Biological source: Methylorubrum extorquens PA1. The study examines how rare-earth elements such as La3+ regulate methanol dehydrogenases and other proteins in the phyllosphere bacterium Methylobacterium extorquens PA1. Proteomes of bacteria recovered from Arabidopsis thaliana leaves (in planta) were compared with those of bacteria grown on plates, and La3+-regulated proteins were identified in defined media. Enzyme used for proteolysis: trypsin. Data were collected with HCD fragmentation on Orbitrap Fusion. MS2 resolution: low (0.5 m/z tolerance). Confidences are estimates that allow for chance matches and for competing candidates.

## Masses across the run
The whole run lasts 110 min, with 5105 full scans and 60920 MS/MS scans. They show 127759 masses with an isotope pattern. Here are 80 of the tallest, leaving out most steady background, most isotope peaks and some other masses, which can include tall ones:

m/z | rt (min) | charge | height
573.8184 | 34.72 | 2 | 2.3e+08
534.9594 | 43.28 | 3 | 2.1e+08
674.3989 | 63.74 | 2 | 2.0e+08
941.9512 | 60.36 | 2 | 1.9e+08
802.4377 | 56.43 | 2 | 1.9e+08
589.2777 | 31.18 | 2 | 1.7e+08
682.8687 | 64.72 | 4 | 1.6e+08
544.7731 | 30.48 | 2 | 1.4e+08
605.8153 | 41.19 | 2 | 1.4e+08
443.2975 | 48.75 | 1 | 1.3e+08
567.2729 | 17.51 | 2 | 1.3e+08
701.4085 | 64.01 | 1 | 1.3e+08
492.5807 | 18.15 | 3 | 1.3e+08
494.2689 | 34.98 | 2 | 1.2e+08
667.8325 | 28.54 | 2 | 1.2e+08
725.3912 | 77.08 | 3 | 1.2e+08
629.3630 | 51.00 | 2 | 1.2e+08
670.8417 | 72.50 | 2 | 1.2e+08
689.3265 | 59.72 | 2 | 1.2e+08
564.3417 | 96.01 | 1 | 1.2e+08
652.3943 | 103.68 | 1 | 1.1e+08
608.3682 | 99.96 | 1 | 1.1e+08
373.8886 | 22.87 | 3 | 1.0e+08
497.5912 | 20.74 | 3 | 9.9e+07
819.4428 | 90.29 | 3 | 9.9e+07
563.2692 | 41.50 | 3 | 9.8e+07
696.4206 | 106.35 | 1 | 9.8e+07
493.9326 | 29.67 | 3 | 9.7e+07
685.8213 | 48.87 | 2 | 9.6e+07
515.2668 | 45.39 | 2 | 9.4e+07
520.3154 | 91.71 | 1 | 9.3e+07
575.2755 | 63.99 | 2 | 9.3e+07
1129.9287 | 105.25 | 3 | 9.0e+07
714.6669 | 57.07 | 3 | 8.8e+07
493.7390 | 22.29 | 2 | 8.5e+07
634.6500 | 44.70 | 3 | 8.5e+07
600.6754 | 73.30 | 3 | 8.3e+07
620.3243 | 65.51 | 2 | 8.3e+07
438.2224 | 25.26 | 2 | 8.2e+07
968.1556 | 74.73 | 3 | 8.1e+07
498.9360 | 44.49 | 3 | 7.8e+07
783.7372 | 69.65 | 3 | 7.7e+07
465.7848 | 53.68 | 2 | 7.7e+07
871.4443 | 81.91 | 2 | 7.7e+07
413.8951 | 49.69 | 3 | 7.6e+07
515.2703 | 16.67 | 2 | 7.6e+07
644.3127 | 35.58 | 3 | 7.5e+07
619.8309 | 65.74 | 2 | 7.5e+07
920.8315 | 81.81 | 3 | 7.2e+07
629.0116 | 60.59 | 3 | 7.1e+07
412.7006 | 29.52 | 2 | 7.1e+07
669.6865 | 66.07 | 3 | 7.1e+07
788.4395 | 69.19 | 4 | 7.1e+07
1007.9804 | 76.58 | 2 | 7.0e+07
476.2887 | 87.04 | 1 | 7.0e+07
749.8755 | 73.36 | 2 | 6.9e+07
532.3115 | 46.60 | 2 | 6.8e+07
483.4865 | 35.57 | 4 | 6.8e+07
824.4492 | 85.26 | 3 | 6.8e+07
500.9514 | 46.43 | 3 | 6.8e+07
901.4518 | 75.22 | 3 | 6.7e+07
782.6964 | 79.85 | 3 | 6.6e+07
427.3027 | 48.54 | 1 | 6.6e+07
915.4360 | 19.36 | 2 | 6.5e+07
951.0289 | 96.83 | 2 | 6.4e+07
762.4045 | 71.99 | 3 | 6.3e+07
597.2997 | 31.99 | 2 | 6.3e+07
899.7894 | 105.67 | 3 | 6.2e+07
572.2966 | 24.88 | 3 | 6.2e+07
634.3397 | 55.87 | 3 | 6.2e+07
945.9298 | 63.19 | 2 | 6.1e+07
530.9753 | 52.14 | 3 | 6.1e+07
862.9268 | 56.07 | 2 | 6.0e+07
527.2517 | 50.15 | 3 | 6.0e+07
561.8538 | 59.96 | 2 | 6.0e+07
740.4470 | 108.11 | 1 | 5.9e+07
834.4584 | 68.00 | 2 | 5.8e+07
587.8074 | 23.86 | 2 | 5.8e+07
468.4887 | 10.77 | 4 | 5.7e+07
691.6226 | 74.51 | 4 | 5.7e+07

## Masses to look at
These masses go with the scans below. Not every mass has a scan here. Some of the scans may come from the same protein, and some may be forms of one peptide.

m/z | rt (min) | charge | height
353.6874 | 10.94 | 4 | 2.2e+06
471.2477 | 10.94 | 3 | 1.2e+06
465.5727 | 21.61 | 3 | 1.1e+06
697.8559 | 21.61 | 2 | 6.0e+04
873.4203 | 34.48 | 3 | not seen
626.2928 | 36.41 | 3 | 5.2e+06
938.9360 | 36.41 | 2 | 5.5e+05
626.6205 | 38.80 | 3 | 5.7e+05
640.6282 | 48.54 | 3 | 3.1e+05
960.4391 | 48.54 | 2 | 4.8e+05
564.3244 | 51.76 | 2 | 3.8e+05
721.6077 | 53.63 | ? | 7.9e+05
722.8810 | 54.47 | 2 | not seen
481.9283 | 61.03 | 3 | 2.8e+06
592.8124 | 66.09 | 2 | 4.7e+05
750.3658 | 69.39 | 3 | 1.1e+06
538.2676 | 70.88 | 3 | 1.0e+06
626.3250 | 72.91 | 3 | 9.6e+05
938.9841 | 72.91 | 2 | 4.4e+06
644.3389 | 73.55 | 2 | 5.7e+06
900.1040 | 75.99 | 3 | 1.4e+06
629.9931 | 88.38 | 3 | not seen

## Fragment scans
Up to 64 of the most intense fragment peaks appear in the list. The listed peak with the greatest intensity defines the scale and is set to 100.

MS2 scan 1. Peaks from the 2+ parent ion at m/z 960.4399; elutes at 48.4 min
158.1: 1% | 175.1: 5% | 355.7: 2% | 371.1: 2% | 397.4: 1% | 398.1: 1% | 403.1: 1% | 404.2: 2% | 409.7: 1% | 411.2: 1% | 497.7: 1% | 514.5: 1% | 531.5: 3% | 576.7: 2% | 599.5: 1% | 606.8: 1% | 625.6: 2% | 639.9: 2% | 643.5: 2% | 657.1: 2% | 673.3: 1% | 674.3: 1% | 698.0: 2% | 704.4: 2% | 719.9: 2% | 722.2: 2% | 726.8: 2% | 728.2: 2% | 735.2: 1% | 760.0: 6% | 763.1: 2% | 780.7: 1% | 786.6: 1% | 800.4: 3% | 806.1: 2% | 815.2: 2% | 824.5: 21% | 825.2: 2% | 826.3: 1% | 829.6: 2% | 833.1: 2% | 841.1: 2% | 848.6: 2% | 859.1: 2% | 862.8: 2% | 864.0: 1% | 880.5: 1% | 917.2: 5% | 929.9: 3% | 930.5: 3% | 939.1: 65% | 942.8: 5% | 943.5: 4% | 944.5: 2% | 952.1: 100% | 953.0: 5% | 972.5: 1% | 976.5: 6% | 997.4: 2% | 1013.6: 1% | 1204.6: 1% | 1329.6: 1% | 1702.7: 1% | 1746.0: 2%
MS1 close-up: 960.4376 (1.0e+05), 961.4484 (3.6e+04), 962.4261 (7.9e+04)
Peak identities: y14++ (824.5), y13++ (760.0), y8 (976.5), y1 (175.1), y3 (404.2)
Sequence: (+43.01)-GGDEGTRLDQLTTENDR 0.85

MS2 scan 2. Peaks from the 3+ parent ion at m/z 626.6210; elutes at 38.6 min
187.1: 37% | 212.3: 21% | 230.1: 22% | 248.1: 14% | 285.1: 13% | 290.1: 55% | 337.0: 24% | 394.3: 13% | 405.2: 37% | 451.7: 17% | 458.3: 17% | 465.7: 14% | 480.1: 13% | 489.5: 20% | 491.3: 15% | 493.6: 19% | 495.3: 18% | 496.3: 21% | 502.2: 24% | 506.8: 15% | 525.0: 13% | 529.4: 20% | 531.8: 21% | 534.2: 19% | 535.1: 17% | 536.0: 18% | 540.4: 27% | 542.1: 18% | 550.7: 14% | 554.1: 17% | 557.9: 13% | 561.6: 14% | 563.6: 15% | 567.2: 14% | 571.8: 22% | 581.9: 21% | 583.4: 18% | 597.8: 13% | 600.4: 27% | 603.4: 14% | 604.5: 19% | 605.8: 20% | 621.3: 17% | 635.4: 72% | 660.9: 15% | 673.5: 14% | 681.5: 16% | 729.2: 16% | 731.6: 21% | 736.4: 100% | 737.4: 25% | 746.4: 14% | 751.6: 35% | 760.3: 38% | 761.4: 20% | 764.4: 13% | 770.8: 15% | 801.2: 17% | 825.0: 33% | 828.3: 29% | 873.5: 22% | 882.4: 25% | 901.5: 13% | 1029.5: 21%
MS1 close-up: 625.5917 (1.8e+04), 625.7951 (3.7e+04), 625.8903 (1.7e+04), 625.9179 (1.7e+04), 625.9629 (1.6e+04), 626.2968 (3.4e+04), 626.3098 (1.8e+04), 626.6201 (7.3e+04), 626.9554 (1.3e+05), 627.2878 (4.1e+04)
Peak identities: y6 (736.4), y5 (635.4), y2 (290.1), y13++ (760.3), y3 (405.2), y13-H2O++ (751.6), y14++ (825.0), y15++ (882.4), b11++ (571.8), b3 (230.1), b10 (1029.5), y8++ (489.5), y4 (534.2), y11++ (681.5), y10++ (603.4), b9 (901.5)
Sequence: GGDEGTRLDQLTTEN(+0.98)DR 0.99

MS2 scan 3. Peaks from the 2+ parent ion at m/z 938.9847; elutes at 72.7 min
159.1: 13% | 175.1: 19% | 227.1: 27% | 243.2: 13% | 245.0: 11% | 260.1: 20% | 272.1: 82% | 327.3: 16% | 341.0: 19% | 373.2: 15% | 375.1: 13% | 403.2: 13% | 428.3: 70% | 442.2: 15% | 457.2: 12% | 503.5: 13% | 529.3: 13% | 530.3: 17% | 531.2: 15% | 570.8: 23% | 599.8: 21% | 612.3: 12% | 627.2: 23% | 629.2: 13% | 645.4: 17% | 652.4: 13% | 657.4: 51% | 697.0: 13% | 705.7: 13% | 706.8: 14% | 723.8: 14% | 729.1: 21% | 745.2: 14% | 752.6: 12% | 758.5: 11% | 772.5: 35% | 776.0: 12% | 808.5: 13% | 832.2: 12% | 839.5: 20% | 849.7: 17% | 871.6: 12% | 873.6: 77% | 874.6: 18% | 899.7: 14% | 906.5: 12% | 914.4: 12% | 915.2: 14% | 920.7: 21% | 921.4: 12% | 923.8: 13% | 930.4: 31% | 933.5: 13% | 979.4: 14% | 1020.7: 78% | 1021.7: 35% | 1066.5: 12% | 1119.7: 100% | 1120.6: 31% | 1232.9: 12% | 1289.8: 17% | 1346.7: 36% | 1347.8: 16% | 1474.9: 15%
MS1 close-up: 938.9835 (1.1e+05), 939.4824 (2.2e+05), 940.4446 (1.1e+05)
Peak identities: y11 (1119.7), b3 (272.1), y10 (1020.7), y9 (873.6), y4 (428.3), y7 (657.4), y14 (1346.7), y10 iso1 (1021.7), y8 (772.5), precursor-H2O++ (930.4), y11 iso1 (1120.6), b9-H2O (839.5), y1 (175.1), y9 iso1 (874.6), y13 (1289.8), b7 (645.4), y14 iso1 (1347.8), y15 (1474.9), y5 (529.3), b4 (403.2), b2 (159.1), a4 (375.1), y12 (1232.9), b8 (758.5)
Sequence: SALMQGGIVFTDGATPGVR 0.99

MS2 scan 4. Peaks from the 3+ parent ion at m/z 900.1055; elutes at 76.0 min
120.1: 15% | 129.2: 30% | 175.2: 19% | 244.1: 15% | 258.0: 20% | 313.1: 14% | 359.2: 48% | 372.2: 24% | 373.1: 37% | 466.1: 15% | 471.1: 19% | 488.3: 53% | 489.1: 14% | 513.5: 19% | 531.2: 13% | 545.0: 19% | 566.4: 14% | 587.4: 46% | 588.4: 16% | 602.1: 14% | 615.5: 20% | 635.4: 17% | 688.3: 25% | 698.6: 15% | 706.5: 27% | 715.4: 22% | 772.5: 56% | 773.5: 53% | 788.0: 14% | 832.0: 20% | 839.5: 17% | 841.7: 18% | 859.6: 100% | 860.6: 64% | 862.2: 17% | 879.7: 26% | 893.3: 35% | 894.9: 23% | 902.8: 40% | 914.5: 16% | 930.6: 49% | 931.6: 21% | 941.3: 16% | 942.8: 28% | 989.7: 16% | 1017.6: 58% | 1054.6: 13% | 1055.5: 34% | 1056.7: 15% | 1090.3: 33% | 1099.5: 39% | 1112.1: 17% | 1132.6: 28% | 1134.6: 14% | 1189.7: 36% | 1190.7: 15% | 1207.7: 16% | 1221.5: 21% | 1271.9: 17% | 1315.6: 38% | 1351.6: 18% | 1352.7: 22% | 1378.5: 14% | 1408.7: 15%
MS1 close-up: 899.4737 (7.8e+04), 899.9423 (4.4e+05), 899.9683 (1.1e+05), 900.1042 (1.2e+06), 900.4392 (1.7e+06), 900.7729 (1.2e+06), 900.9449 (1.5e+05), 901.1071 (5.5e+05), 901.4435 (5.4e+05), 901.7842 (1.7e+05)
Peak identities: y8 (859.6), y8 iso1 (860.6), y10 (1017.6), y7 (772.5), y4 (488.3), y9 (930.6), y3 (359.2), y5 (587.4), y22++ (1099.5), y12 (1189.7), y11 (1132.6), b7 (706.5), b7-H2O (688.3), y6 (715.4), y24++ (1221.5), y9 iso1 (931.6), y1 (175.2), b13 (1351.6), b17++ (841.7), y5 iso1 (588.4), b14 (1408.7), y12 iso1 (1190.7), Imm-F (120.1), b11-NH3 (1134.6), y4 iso1 (489.1)
Sequence: SGLDEGFIKGFEAGTGDSASGQVEALR 0.99

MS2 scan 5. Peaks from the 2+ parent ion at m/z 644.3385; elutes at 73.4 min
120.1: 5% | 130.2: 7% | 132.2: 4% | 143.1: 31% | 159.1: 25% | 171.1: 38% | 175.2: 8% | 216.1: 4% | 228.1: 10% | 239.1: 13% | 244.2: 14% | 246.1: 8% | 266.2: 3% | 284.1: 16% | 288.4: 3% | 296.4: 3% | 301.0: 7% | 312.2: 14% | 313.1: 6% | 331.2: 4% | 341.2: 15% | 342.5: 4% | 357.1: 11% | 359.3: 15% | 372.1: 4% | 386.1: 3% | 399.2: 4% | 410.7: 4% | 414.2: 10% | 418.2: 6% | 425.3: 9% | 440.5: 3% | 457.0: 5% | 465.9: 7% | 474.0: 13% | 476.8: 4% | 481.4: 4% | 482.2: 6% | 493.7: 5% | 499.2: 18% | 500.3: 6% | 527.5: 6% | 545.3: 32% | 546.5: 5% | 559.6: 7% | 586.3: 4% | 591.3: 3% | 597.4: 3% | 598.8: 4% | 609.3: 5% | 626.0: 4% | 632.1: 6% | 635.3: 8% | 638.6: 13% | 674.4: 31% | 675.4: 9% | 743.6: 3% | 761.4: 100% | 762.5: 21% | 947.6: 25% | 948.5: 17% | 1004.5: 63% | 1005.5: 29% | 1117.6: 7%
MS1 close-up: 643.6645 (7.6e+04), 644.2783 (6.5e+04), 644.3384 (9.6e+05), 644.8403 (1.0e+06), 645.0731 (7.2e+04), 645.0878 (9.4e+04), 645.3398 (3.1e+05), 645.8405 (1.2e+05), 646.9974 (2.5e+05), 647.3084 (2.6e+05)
Peak identities: y7 (761.4), y9 (1004.5), b2 (171.1), y5 (545.3), a2 (143.1), y6 (674.4), y9 iso1 (1005.5), y8 (947.6), Imm-W (159.1), y7 iso1 (762.5), a5 (499.2), y8 iso1 (948.5), b3 (284.1), y3 (359.3), b4 (341.2), y4 or y8++ (474.0), y2-H2O (228.1), y6 iso1 (675.4), y2 (246.1), precursor-H2O++ (635.3), y1 (175.2), y10 (1117.6), y5 iso1 (546.5), b3-H2O (266.2)
Sequence: GLLGWSEADLAR 0.99

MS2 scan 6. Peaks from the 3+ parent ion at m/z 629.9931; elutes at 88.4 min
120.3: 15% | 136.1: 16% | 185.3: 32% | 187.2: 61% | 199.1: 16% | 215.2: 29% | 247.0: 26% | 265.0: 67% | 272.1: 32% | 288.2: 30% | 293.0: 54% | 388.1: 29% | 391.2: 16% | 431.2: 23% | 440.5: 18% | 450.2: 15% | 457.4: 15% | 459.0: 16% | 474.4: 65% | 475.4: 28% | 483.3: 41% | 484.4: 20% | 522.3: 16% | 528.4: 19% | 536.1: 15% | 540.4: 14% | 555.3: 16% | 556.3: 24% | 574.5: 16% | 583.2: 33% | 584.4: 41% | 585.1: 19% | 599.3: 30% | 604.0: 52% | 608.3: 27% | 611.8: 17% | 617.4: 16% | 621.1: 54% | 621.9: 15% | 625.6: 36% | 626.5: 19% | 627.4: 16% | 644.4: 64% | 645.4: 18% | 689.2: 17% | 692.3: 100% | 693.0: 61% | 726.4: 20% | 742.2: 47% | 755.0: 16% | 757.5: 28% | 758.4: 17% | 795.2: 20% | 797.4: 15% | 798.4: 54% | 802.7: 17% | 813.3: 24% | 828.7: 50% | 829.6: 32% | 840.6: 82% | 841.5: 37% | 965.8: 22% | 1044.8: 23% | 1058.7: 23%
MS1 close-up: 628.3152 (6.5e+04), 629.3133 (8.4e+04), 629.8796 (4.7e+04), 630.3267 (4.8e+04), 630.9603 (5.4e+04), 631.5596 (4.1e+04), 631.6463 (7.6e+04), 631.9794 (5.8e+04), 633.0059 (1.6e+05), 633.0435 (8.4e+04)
Peak identities: y13++ (692.3), a2 (265.0), y4 (474.4), y6 (644.4), b2 (293.0), y15++ (798.4), y8 (828.7), y14++ (742.2), y9++ (483.3), y11++ (584.4), y8 iso1 (829.6), y7 (757.5), y4 iso1 (475.4), y9 (965.8), y6 iso1 (645.4), y7 iso1 (758.4), Imm-Y (136.1), y4-NH3 (457.4)
Sequence: EYLVSEAMHALGIPTTR 0.99

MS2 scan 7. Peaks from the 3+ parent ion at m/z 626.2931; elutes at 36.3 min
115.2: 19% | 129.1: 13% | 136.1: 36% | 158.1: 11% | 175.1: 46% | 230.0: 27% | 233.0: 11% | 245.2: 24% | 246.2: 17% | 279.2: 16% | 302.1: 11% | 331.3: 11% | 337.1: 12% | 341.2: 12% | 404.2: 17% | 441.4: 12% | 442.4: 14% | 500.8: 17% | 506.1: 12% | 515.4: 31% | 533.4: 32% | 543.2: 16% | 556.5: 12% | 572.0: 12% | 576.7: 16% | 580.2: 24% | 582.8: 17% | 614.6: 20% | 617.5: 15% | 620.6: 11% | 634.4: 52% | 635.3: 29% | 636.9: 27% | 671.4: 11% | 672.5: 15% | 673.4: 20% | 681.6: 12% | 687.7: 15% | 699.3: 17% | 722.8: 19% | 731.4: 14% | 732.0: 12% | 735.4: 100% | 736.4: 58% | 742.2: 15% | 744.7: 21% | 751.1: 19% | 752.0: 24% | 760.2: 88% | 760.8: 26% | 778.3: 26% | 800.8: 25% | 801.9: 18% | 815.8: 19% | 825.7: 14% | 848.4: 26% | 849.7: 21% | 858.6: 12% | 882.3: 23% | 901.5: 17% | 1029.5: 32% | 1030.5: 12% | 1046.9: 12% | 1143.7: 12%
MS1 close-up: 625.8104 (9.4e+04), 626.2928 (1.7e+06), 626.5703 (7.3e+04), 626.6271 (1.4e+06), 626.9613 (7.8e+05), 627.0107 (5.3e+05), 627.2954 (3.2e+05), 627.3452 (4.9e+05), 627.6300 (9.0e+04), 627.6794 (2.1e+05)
Compared with scan 2, this peptide measures about 0.98 Da lighter. Recurring here: scan 2's b3, b10, b11++ and y13++.
Peak identities: y6 (735.4), y13++ (760.2), y6 iso1 (736.4), y5 (634.4), y1 (175.1), b10 (1029.5), y4 (533.4), b10++ (515.4), b3 (230.0), y7 (848.4), b7 (673.4), b2 (115.2), y13-H2O++ (751.1), b9 or y16-H2O++ (901.5), y3 (404.2), b9-H2O++ (442.4), y12++ (731.4), b11++ (572.0), b10 iso1 (1030.5), precursor-H2O+++ (620.6)
Sequence: GGDEGTRLDQLTTENDR 0.99

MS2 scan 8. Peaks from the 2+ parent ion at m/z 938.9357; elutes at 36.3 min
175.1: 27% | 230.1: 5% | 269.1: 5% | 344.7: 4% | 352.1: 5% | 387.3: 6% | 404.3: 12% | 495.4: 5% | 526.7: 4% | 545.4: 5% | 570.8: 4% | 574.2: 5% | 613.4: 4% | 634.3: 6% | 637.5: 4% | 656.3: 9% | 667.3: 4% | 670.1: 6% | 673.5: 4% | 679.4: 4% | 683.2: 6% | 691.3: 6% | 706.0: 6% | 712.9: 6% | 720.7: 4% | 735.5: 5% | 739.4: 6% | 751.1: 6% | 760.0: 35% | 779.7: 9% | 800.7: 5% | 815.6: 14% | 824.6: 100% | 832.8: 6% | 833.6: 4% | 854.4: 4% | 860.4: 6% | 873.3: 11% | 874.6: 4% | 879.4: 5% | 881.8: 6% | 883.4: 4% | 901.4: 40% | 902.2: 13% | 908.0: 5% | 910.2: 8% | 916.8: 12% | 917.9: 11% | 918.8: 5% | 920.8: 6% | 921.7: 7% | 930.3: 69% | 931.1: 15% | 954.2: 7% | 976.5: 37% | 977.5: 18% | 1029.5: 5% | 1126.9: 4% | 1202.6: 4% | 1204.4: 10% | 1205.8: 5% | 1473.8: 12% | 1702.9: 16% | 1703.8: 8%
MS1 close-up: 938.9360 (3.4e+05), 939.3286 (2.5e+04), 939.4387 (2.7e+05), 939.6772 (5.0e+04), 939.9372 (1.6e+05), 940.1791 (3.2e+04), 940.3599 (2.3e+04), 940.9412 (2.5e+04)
The same neutral mass as scan 7, in a different charge state and at about the same time. The peaks in common include scan 7's b3, b7, b10, y1, y3, y5, y6 and y13++.
Peak identities: y14++ (824.6), precursor-H2O++ (930.3), b9 (901.4), y8 (976.5), y13++ (760.0), y1 (175.1), y8 iso1 (977.5), b16 (1702.9), y14-H2O++ (815.6), b9 iso1 (902.2), b14 (1473.8), y3 (404.3), y10 (1204.4), b7-NH3 (656.3), b16 iso1 (1703.8), y5 (634.3), y3-NH3 (387.3), y6 (735.5), b10 (1029.5), b3 (230.1), b7 (673.5), b9-H2O (883.4)
Sequence: GGDEGTRLDQLTTENDR 0.99

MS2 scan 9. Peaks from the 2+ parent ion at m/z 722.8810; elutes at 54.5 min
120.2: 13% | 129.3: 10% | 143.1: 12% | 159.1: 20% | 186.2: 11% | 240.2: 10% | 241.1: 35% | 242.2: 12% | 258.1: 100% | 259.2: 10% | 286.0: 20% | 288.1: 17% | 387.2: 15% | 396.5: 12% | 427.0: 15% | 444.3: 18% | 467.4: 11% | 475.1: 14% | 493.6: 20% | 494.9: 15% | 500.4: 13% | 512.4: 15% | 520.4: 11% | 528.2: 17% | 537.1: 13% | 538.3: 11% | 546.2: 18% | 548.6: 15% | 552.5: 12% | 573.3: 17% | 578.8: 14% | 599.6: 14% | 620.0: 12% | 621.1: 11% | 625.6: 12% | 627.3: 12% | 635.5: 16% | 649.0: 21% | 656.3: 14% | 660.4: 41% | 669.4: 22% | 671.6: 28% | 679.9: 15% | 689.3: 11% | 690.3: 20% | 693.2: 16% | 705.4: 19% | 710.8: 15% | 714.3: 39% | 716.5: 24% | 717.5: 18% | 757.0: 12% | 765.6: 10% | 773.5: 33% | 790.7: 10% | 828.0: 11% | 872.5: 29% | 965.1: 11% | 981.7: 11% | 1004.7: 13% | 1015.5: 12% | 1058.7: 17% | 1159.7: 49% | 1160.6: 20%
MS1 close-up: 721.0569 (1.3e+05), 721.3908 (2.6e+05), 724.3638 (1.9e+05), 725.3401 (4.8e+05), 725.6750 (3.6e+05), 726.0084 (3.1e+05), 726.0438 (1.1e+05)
Peak identities: a2 (258.1), y12 (1159.7), y7 (660.4), precursor-H2O++ (714.3), y8 (773.5), y9 (872.5), b2 (286.0), y12 iso1 (1160.6), y6 (546.2), b4 (444.3), y11 (1058.7), b5 (573.3), b3 (387.2), y5 (475.1)
Sequence: WVTGEVINASGGVR 0.99

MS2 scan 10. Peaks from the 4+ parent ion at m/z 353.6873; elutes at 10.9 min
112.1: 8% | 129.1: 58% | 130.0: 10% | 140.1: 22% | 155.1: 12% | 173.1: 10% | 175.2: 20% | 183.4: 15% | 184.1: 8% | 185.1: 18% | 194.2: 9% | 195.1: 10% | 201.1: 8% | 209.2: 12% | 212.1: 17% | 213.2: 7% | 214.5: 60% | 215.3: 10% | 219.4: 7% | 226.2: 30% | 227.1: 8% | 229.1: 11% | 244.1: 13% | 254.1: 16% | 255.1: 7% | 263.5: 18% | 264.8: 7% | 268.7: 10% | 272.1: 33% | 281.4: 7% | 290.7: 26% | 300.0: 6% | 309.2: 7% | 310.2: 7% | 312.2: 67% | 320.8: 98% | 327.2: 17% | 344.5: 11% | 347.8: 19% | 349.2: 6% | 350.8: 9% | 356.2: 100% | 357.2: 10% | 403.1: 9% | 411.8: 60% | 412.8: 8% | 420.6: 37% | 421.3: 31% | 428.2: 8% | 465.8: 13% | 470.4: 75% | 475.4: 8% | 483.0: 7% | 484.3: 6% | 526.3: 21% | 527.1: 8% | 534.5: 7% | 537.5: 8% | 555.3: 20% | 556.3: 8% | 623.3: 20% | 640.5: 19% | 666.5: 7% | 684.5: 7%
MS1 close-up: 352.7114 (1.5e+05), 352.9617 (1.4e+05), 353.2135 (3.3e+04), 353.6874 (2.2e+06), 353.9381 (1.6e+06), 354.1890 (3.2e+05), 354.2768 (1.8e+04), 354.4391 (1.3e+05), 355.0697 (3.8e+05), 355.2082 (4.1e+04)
Peak identities: y6++ (356.2), y5++ (320.8), y8++ (470.4), y7++ (420.6), y2 (272.1), y5-NH3 (623.3), b5-NH3 (555.3), y1 (175.2), y5 (640.5), b3-H2O (327.2), b2-H2O (212.1), y3 (428.2), b5-NH3 iso1 (556.3), y9++ (534.5)
Sequence: QTDKVEAPDRPR 0.99

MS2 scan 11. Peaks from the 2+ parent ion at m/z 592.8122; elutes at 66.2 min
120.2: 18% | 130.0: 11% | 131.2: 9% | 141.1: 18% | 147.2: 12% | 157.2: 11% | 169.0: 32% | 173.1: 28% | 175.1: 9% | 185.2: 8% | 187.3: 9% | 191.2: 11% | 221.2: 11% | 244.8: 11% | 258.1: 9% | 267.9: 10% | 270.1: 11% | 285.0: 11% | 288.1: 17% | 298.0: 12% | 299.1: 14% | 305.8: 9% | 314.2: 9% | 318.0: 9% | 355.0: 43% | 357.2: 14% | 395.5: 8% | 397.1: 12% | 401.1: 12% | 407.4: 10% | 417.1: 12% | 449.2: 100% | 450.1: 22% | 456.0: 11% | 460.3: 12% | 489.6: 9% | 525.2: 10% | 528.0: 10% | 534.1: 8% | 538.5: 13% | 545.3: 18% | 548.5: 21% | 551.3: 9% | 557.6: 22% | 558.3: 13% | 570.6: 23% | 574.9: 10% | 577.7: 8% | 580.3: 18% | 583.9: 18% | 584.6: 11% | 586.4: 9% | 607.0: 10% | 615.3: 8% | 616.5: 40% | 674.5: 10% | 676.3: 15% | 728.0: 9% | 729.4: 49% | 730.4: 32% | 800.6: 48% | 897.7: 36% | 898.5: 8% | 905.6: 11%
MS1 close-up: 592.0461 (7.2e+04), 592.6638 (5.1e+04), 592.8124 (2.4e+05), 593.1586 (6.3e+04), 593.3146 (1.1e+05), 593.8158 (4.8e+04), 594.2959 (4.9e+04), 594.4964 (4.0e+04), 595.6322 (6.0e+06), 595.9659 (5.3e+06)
Peak identities: y9++ (449.2), y7 (729.4), y8 (800.6), y6 (616.5), y9 (897.7), b2 (173.1), y5 (545.3), precursor-H2O++ (583.9), b3 (288.1), a4 (357.2), y1 (147.2), b5 (456.0), b3-H2O (270.1), b6-H2O (551.3), y9 iso1 (898.5)
Sequence: DGDPALAGDLLK 0.99

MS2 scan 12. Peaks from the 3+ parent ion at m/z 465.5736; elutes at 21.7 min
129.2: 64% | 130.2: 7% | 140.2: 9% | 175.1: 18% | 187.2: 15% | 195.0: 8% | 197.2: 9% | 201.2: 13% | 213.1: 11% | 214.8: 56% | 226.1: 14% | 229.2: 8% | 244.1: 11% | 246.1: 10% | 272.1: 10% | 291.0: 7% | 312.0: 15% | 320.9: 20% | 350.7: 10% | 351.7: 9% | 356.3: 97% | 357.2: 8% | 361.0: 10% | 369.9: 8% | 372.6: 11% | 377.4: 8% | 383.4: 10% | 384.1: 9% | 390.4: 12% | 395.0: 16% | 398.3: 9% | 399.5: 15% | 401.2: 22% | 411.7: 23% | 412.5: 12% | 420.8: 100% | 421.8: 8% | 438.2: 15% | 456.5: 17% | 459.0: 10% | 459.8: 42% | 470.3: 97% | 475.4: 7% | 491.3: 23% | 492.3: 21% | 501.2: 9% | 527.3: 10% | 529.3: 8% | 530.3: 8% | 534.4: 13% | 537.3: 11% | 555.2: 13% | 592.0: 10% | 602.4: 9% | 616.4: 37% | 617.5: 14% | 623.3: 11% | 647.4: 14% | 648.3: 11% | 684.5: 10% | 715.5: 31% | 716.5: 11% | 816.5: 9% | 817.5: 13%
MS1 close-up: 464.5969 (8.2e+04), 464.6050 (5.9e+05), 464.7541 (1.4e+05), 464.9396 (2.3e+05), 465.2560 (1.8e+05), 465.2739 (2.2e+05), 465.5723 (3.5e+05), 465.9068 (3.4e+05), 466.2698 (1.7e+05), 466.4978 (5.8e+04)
Against scan 10, this peptide measures about 17.02 Da lighter. Shared peaks include that scan's y1, y2, y5++, y6++, y7++, y8++ and y9++.
Peak identities: y7++ (420.8), y6++ (356.3), y8++ (470.3), y3++ (214.8), precursor-H2O+++ (459.8), y5++ (320.9), y1 (175.1), b4-H2O (438.2), y9++ (534.4), b5 (555.2), b2 (213.1), y5-NH3 (623.3), b5-H2O (537.3), y10++ (592.0), y2 (272.1), b2-H2O (195.0), b9-H2O++ (475.4)
Sequence: (-17.03)-QTDKVEAPDRPR 0.99

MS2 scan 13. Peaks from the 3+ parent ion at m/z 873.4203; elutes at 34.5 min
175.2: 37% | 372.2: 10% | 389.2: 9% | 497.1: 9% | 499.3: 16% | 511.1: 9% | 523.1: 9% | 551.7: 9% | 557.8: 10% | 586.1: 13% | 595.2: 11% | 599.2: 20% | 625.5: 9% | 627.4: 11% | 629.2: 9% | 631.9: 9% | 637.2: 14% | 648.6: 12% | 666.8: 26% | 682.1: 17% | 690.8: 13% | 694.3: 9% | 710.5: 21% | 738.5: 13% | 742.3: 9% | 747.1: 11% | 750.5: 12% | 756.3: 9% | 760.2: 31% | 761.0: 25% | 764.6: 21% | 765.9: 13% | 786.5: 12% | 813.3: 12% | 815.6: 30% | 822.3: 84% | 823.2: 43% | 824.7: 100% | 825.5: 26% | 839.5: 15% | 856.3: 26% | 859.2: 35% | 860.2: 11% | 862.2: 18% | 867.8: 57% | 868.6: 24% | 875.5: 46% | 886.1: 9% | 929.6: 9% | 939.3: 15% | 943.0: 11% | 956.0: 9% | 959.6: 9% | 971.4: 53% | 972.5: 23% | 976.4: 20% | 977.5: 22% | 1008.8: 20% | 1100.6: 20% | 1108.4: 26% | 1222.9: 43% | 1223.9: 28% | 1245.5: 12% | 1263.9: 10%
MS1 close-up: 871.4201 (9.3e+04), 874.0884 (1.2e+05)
Against scan 7, the neutral mass is about 741.38 Da heavier. Recurring here: scan 7's y1 and y13++. Moved by the same mass, divided by the ion's charge: that scan's b2 to 856.3 (b8 here), b3 to 971.4 (b9 here), b10++ to 886.1 (b16++ here).
Peak identities: y14++ (824.7), b15++ (822.3), precursor-H2O+++ (867.8), b9 (971.4), b22++ (1222.9), y1 (175.2), y13++ (760.2), b22+++ or y14-H2O++ (815.6), b20++ (1108.4), b8 (856.3), b9 iso1 (972.5), b14++ (764.6), b10 (1100.6), y8 (976.4), y17++ (939.3), b5 (586.1), b6 (742.3), b16++ (886.1)
Sequence: LSEQQRGGDEGTRLDQLTTENDR 0.90

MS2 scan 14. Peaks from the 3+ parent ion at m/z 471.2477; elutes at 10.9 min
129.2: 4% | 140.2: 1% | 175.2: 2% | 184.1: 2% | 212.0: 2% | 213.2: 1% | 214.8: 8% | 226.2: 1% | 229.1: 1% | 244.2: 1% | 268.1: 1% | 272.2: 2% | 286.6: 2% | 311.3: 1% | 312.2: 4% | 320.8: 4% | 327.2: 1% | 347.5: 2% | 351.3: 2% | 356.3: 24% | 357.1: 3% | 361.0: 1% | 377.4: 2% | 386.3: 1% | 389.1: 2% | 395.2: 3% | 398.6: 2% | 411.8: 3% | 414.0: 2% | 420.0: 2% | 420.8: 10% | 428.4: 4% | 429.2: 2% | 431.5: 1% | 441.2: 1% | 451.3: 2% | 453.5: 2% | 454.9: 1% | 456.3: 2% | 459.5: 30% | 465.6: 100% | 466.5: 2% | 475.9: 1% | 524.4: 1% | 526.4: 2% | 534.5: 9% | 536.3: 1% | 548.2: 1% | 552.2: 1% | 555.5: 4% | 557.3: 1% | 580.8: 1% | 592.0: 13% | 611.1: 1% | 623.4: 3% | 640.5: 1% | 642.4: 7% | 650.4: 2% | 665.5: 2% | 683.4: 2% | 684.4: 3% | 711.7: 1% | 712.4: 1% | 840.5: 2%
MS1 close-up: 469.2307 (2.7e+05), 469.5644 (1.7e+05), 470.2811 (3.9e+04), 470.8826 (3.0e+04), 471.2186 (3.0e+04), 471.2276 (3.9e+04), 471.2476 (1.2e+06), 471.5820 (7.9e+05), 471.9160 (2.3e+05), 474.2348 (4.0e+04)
Same neutral mass as scan 10, in a different charge state and at about the same time. Shared peaks include scan 10's y1, y3, y5++, y6++, y7++ and y9++.
Peak identities: precursor-H2O+++ (465.6), y6++ (356.3), y10++ (592.0), y7++ (420.8), y9++ (534.5), y3++ (214.8), y11++ (642.4), y3 (428.4), b5-NH3 (555.5), y5++ (320.8), y5-NH3 (623.4), y7-H2O++ (411.8), b6-NH3 (684.4), y10+++ (395.2), y7 (840.5), y1 (175.2)
Sequence: QTDKVEAPDRPR 0.99

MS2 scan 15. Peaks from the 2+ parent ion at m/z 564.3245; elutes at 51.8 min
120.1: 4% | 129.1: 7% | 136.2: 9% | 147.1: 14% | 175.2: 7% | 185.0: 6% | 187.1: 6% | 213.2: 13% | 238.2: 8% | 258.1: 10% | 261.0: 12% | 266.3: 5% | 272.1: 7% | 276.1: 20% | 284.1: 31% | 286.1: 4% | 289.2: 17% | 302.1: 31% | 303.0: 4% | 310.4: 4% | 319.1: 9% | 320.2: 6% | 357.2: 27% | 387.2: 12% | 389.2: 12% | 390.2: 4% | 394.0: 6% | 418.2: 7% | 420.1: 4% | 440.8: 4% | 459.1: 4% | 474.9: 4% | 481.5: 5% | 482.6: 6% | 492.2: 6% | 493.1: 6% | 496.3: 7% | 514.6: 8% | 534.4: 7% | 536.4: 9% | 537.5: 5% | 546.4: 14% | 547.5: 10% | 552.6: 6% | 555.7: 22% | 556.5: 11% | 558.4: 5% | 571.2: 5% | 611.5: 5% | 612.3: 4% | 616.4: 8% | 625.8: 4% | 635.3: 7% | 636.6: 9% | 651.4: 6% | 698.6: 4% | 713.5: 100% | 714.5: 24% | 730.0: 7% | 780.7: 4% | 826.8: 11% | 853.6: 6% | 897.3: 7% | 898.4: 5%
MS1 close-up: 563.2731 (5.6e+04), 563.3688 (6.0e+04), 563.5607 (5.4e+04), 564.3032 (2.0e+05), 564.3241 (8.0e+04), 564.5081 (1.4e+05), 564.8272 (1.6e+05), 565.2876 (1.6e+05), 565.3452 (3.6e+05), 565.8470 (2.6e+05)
Peak identities: y7 (713.5), b3-H2O (284.1), b3 (302.1), y7++ (357.2), y7 iso1 (714.5), y2 (276.1), b2-H2O (213.2), a4 (387.2), y3 (389.2), y2-H2O (258.1), y6 (616.4), y1 (175.2), y3 iso1 (390.2)
Sequence: ETALPGAVLTR 0.99

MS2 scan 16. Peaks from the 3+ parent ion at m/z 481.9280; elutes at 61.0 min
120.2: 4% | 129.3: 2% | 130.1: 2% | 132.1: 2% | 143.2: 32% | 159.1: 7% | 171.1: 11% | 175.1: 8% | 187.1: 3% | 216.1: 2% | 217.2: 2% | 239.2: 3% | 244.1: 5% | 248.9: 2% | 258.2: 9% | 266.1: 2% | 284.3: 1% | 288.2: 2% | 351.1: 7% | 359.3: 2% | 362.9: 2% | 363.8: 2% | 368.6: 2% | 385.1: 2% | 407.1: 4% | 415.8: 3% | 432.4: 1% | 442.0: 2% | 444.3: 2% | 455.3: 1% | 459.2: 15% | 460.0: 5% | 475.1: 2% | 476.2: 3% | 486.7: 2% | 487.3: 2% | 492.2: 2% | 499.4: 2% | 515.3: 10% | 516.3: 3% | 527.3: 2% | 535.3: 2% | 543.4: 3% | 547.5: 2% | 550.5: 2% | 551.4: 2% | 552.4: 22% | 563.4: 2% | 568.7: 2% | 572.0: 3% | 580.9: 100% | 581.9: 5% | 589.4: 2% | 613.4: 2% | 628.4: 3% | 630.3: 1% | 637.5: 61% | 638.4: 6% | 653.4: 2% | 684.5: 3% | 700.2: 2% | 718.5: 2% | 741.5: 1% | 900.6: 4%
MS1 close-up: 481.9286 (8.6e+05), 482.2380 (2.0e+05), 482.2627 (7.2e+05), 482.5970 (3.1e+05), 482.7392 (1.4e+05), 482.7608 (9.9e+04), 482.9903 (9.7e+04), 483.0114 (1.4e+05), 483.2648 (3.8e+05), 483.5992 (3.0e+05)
Compared with scan 5, the neutral mass is about 156.10 Da heavier. Shared peaks include scan 5's b2 and y1. Shifted by that mass: that scan's y3 to 515.3 (y4 here).
Peak identities: y10++ (580.9), y11++ (637.5), a2 (143.2), y9++ (552.4), y8++ (459.2), b2 (171.1), y4 (515.3), y4++ (258.2), y1 (175.1), Imm-W (159.1), y6++ (351.1), y7++ (415.8), y4 iso1 (516.3), y5-NH3 (613.4), b5 (527.3)
Sequence: GLLGWSEADLARR 0.99

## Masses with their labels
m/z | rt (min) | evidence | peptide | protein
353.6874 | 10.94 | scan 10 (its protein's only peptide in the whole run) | QTDKVEAPDRPR | Uncharacterized protein (A0A2N9AIA9) (rests on one peptide)
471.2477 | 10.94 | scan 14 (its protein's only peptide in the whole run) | QTDKVEAPDRPR | Uncharacterized protein (A0A2N9AIA9) (rests on one peptide)
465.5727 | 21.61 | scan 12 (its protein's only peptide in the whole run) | (-17.03)-QTDKVEAPDRPR | Uncharacterized protein (A0A2N9AIA9) (rests on one peptide)
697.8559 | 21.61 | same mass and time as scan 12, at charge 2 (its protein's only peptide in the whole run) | (-17.03)-QTDKVEAPDRPR | Uncharacterized protein (A0A2N9AIA9) (rests on one peptide)
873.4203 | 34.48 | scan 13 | LSEQQRGGDEGTRLDQLTTENDR | Uncharacterized protein (A0A1P8QJT1)
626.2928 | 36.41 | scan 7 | GGDEGTRLDQLTTENDR | Uncharacterized protein (A0A1P8QJT1)
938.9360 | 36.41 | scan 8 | GGDEGTRLDQLTTENDR | Uncharacterized protein (A0A1P8QJT1)
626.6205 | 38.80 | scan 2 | GGDEGTRLDQLTTEN(+0.98)DR | Uncharacterized protein (A0A1P8QJT1)
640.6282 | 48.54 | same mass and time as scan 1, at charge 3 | (+43.01)-GGDEGTRLDQLTTENDR | Uncharacterized protein (A0A1P8QJT1)
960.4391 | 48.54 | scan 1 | (+43.01)-GGDEGTRLDQLTTENDR | Uncharacterized protein (A0A1P8QJT1)
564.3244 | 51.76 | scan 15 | ETALPGAVLTR | ydiU
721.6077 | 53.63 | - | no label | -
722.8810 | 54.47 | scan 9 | WVTGEVINASGGVR | Short-chain dehydrogenase/reductase SDR (A0A2N9AH01)
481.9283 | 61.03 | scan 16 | GLLGWSEADLARR | Uncharacterized protein (A0A1P8QJT1)
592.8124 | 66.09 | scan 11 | DGDPALAGDLLK | ydiU
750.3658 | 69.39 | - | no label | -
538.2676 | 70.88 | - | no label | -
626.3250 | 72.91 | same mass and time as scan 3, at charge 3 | SALMQGGIVFTDGATPGVR | Uncharacterized protein (A0A1P8QJT1)
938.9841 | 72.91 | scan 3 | SALMQGGIVFTDGATPGVR | Uncharacterized protein (A0A1P8QJT1)
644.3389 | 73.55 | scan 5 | GLLGWSEADLAR | Uncharacterized protein (A0A1P8QJT1)
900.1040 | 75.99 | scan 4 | SGLDEGFIKGFEAGTGDSASGQVEALR | Uncharacterized protein (A0A1P8QJT1)
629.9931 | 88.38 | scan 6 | EYLVSEAMHALGIPTTR | ydiU

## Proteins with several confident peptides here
- Scans 1, 2, 3, 4, 5, 7, 8, 13 and 16: 6 peptides of Uncharacterized protein (TK0001_5214, A0A1P8QJT1, Methylorubrum extorquens). These scans cover residues 11-92 of its 92 residues.
- Scans 6, 11 and 15: 3 peptides of Protein nucleotidyltransferase YdiU (ydiU, A9W9J2, Methylorubrum extorquens). These scans cover residues 133-149, 163-173 and 349-360 of its 497 residues.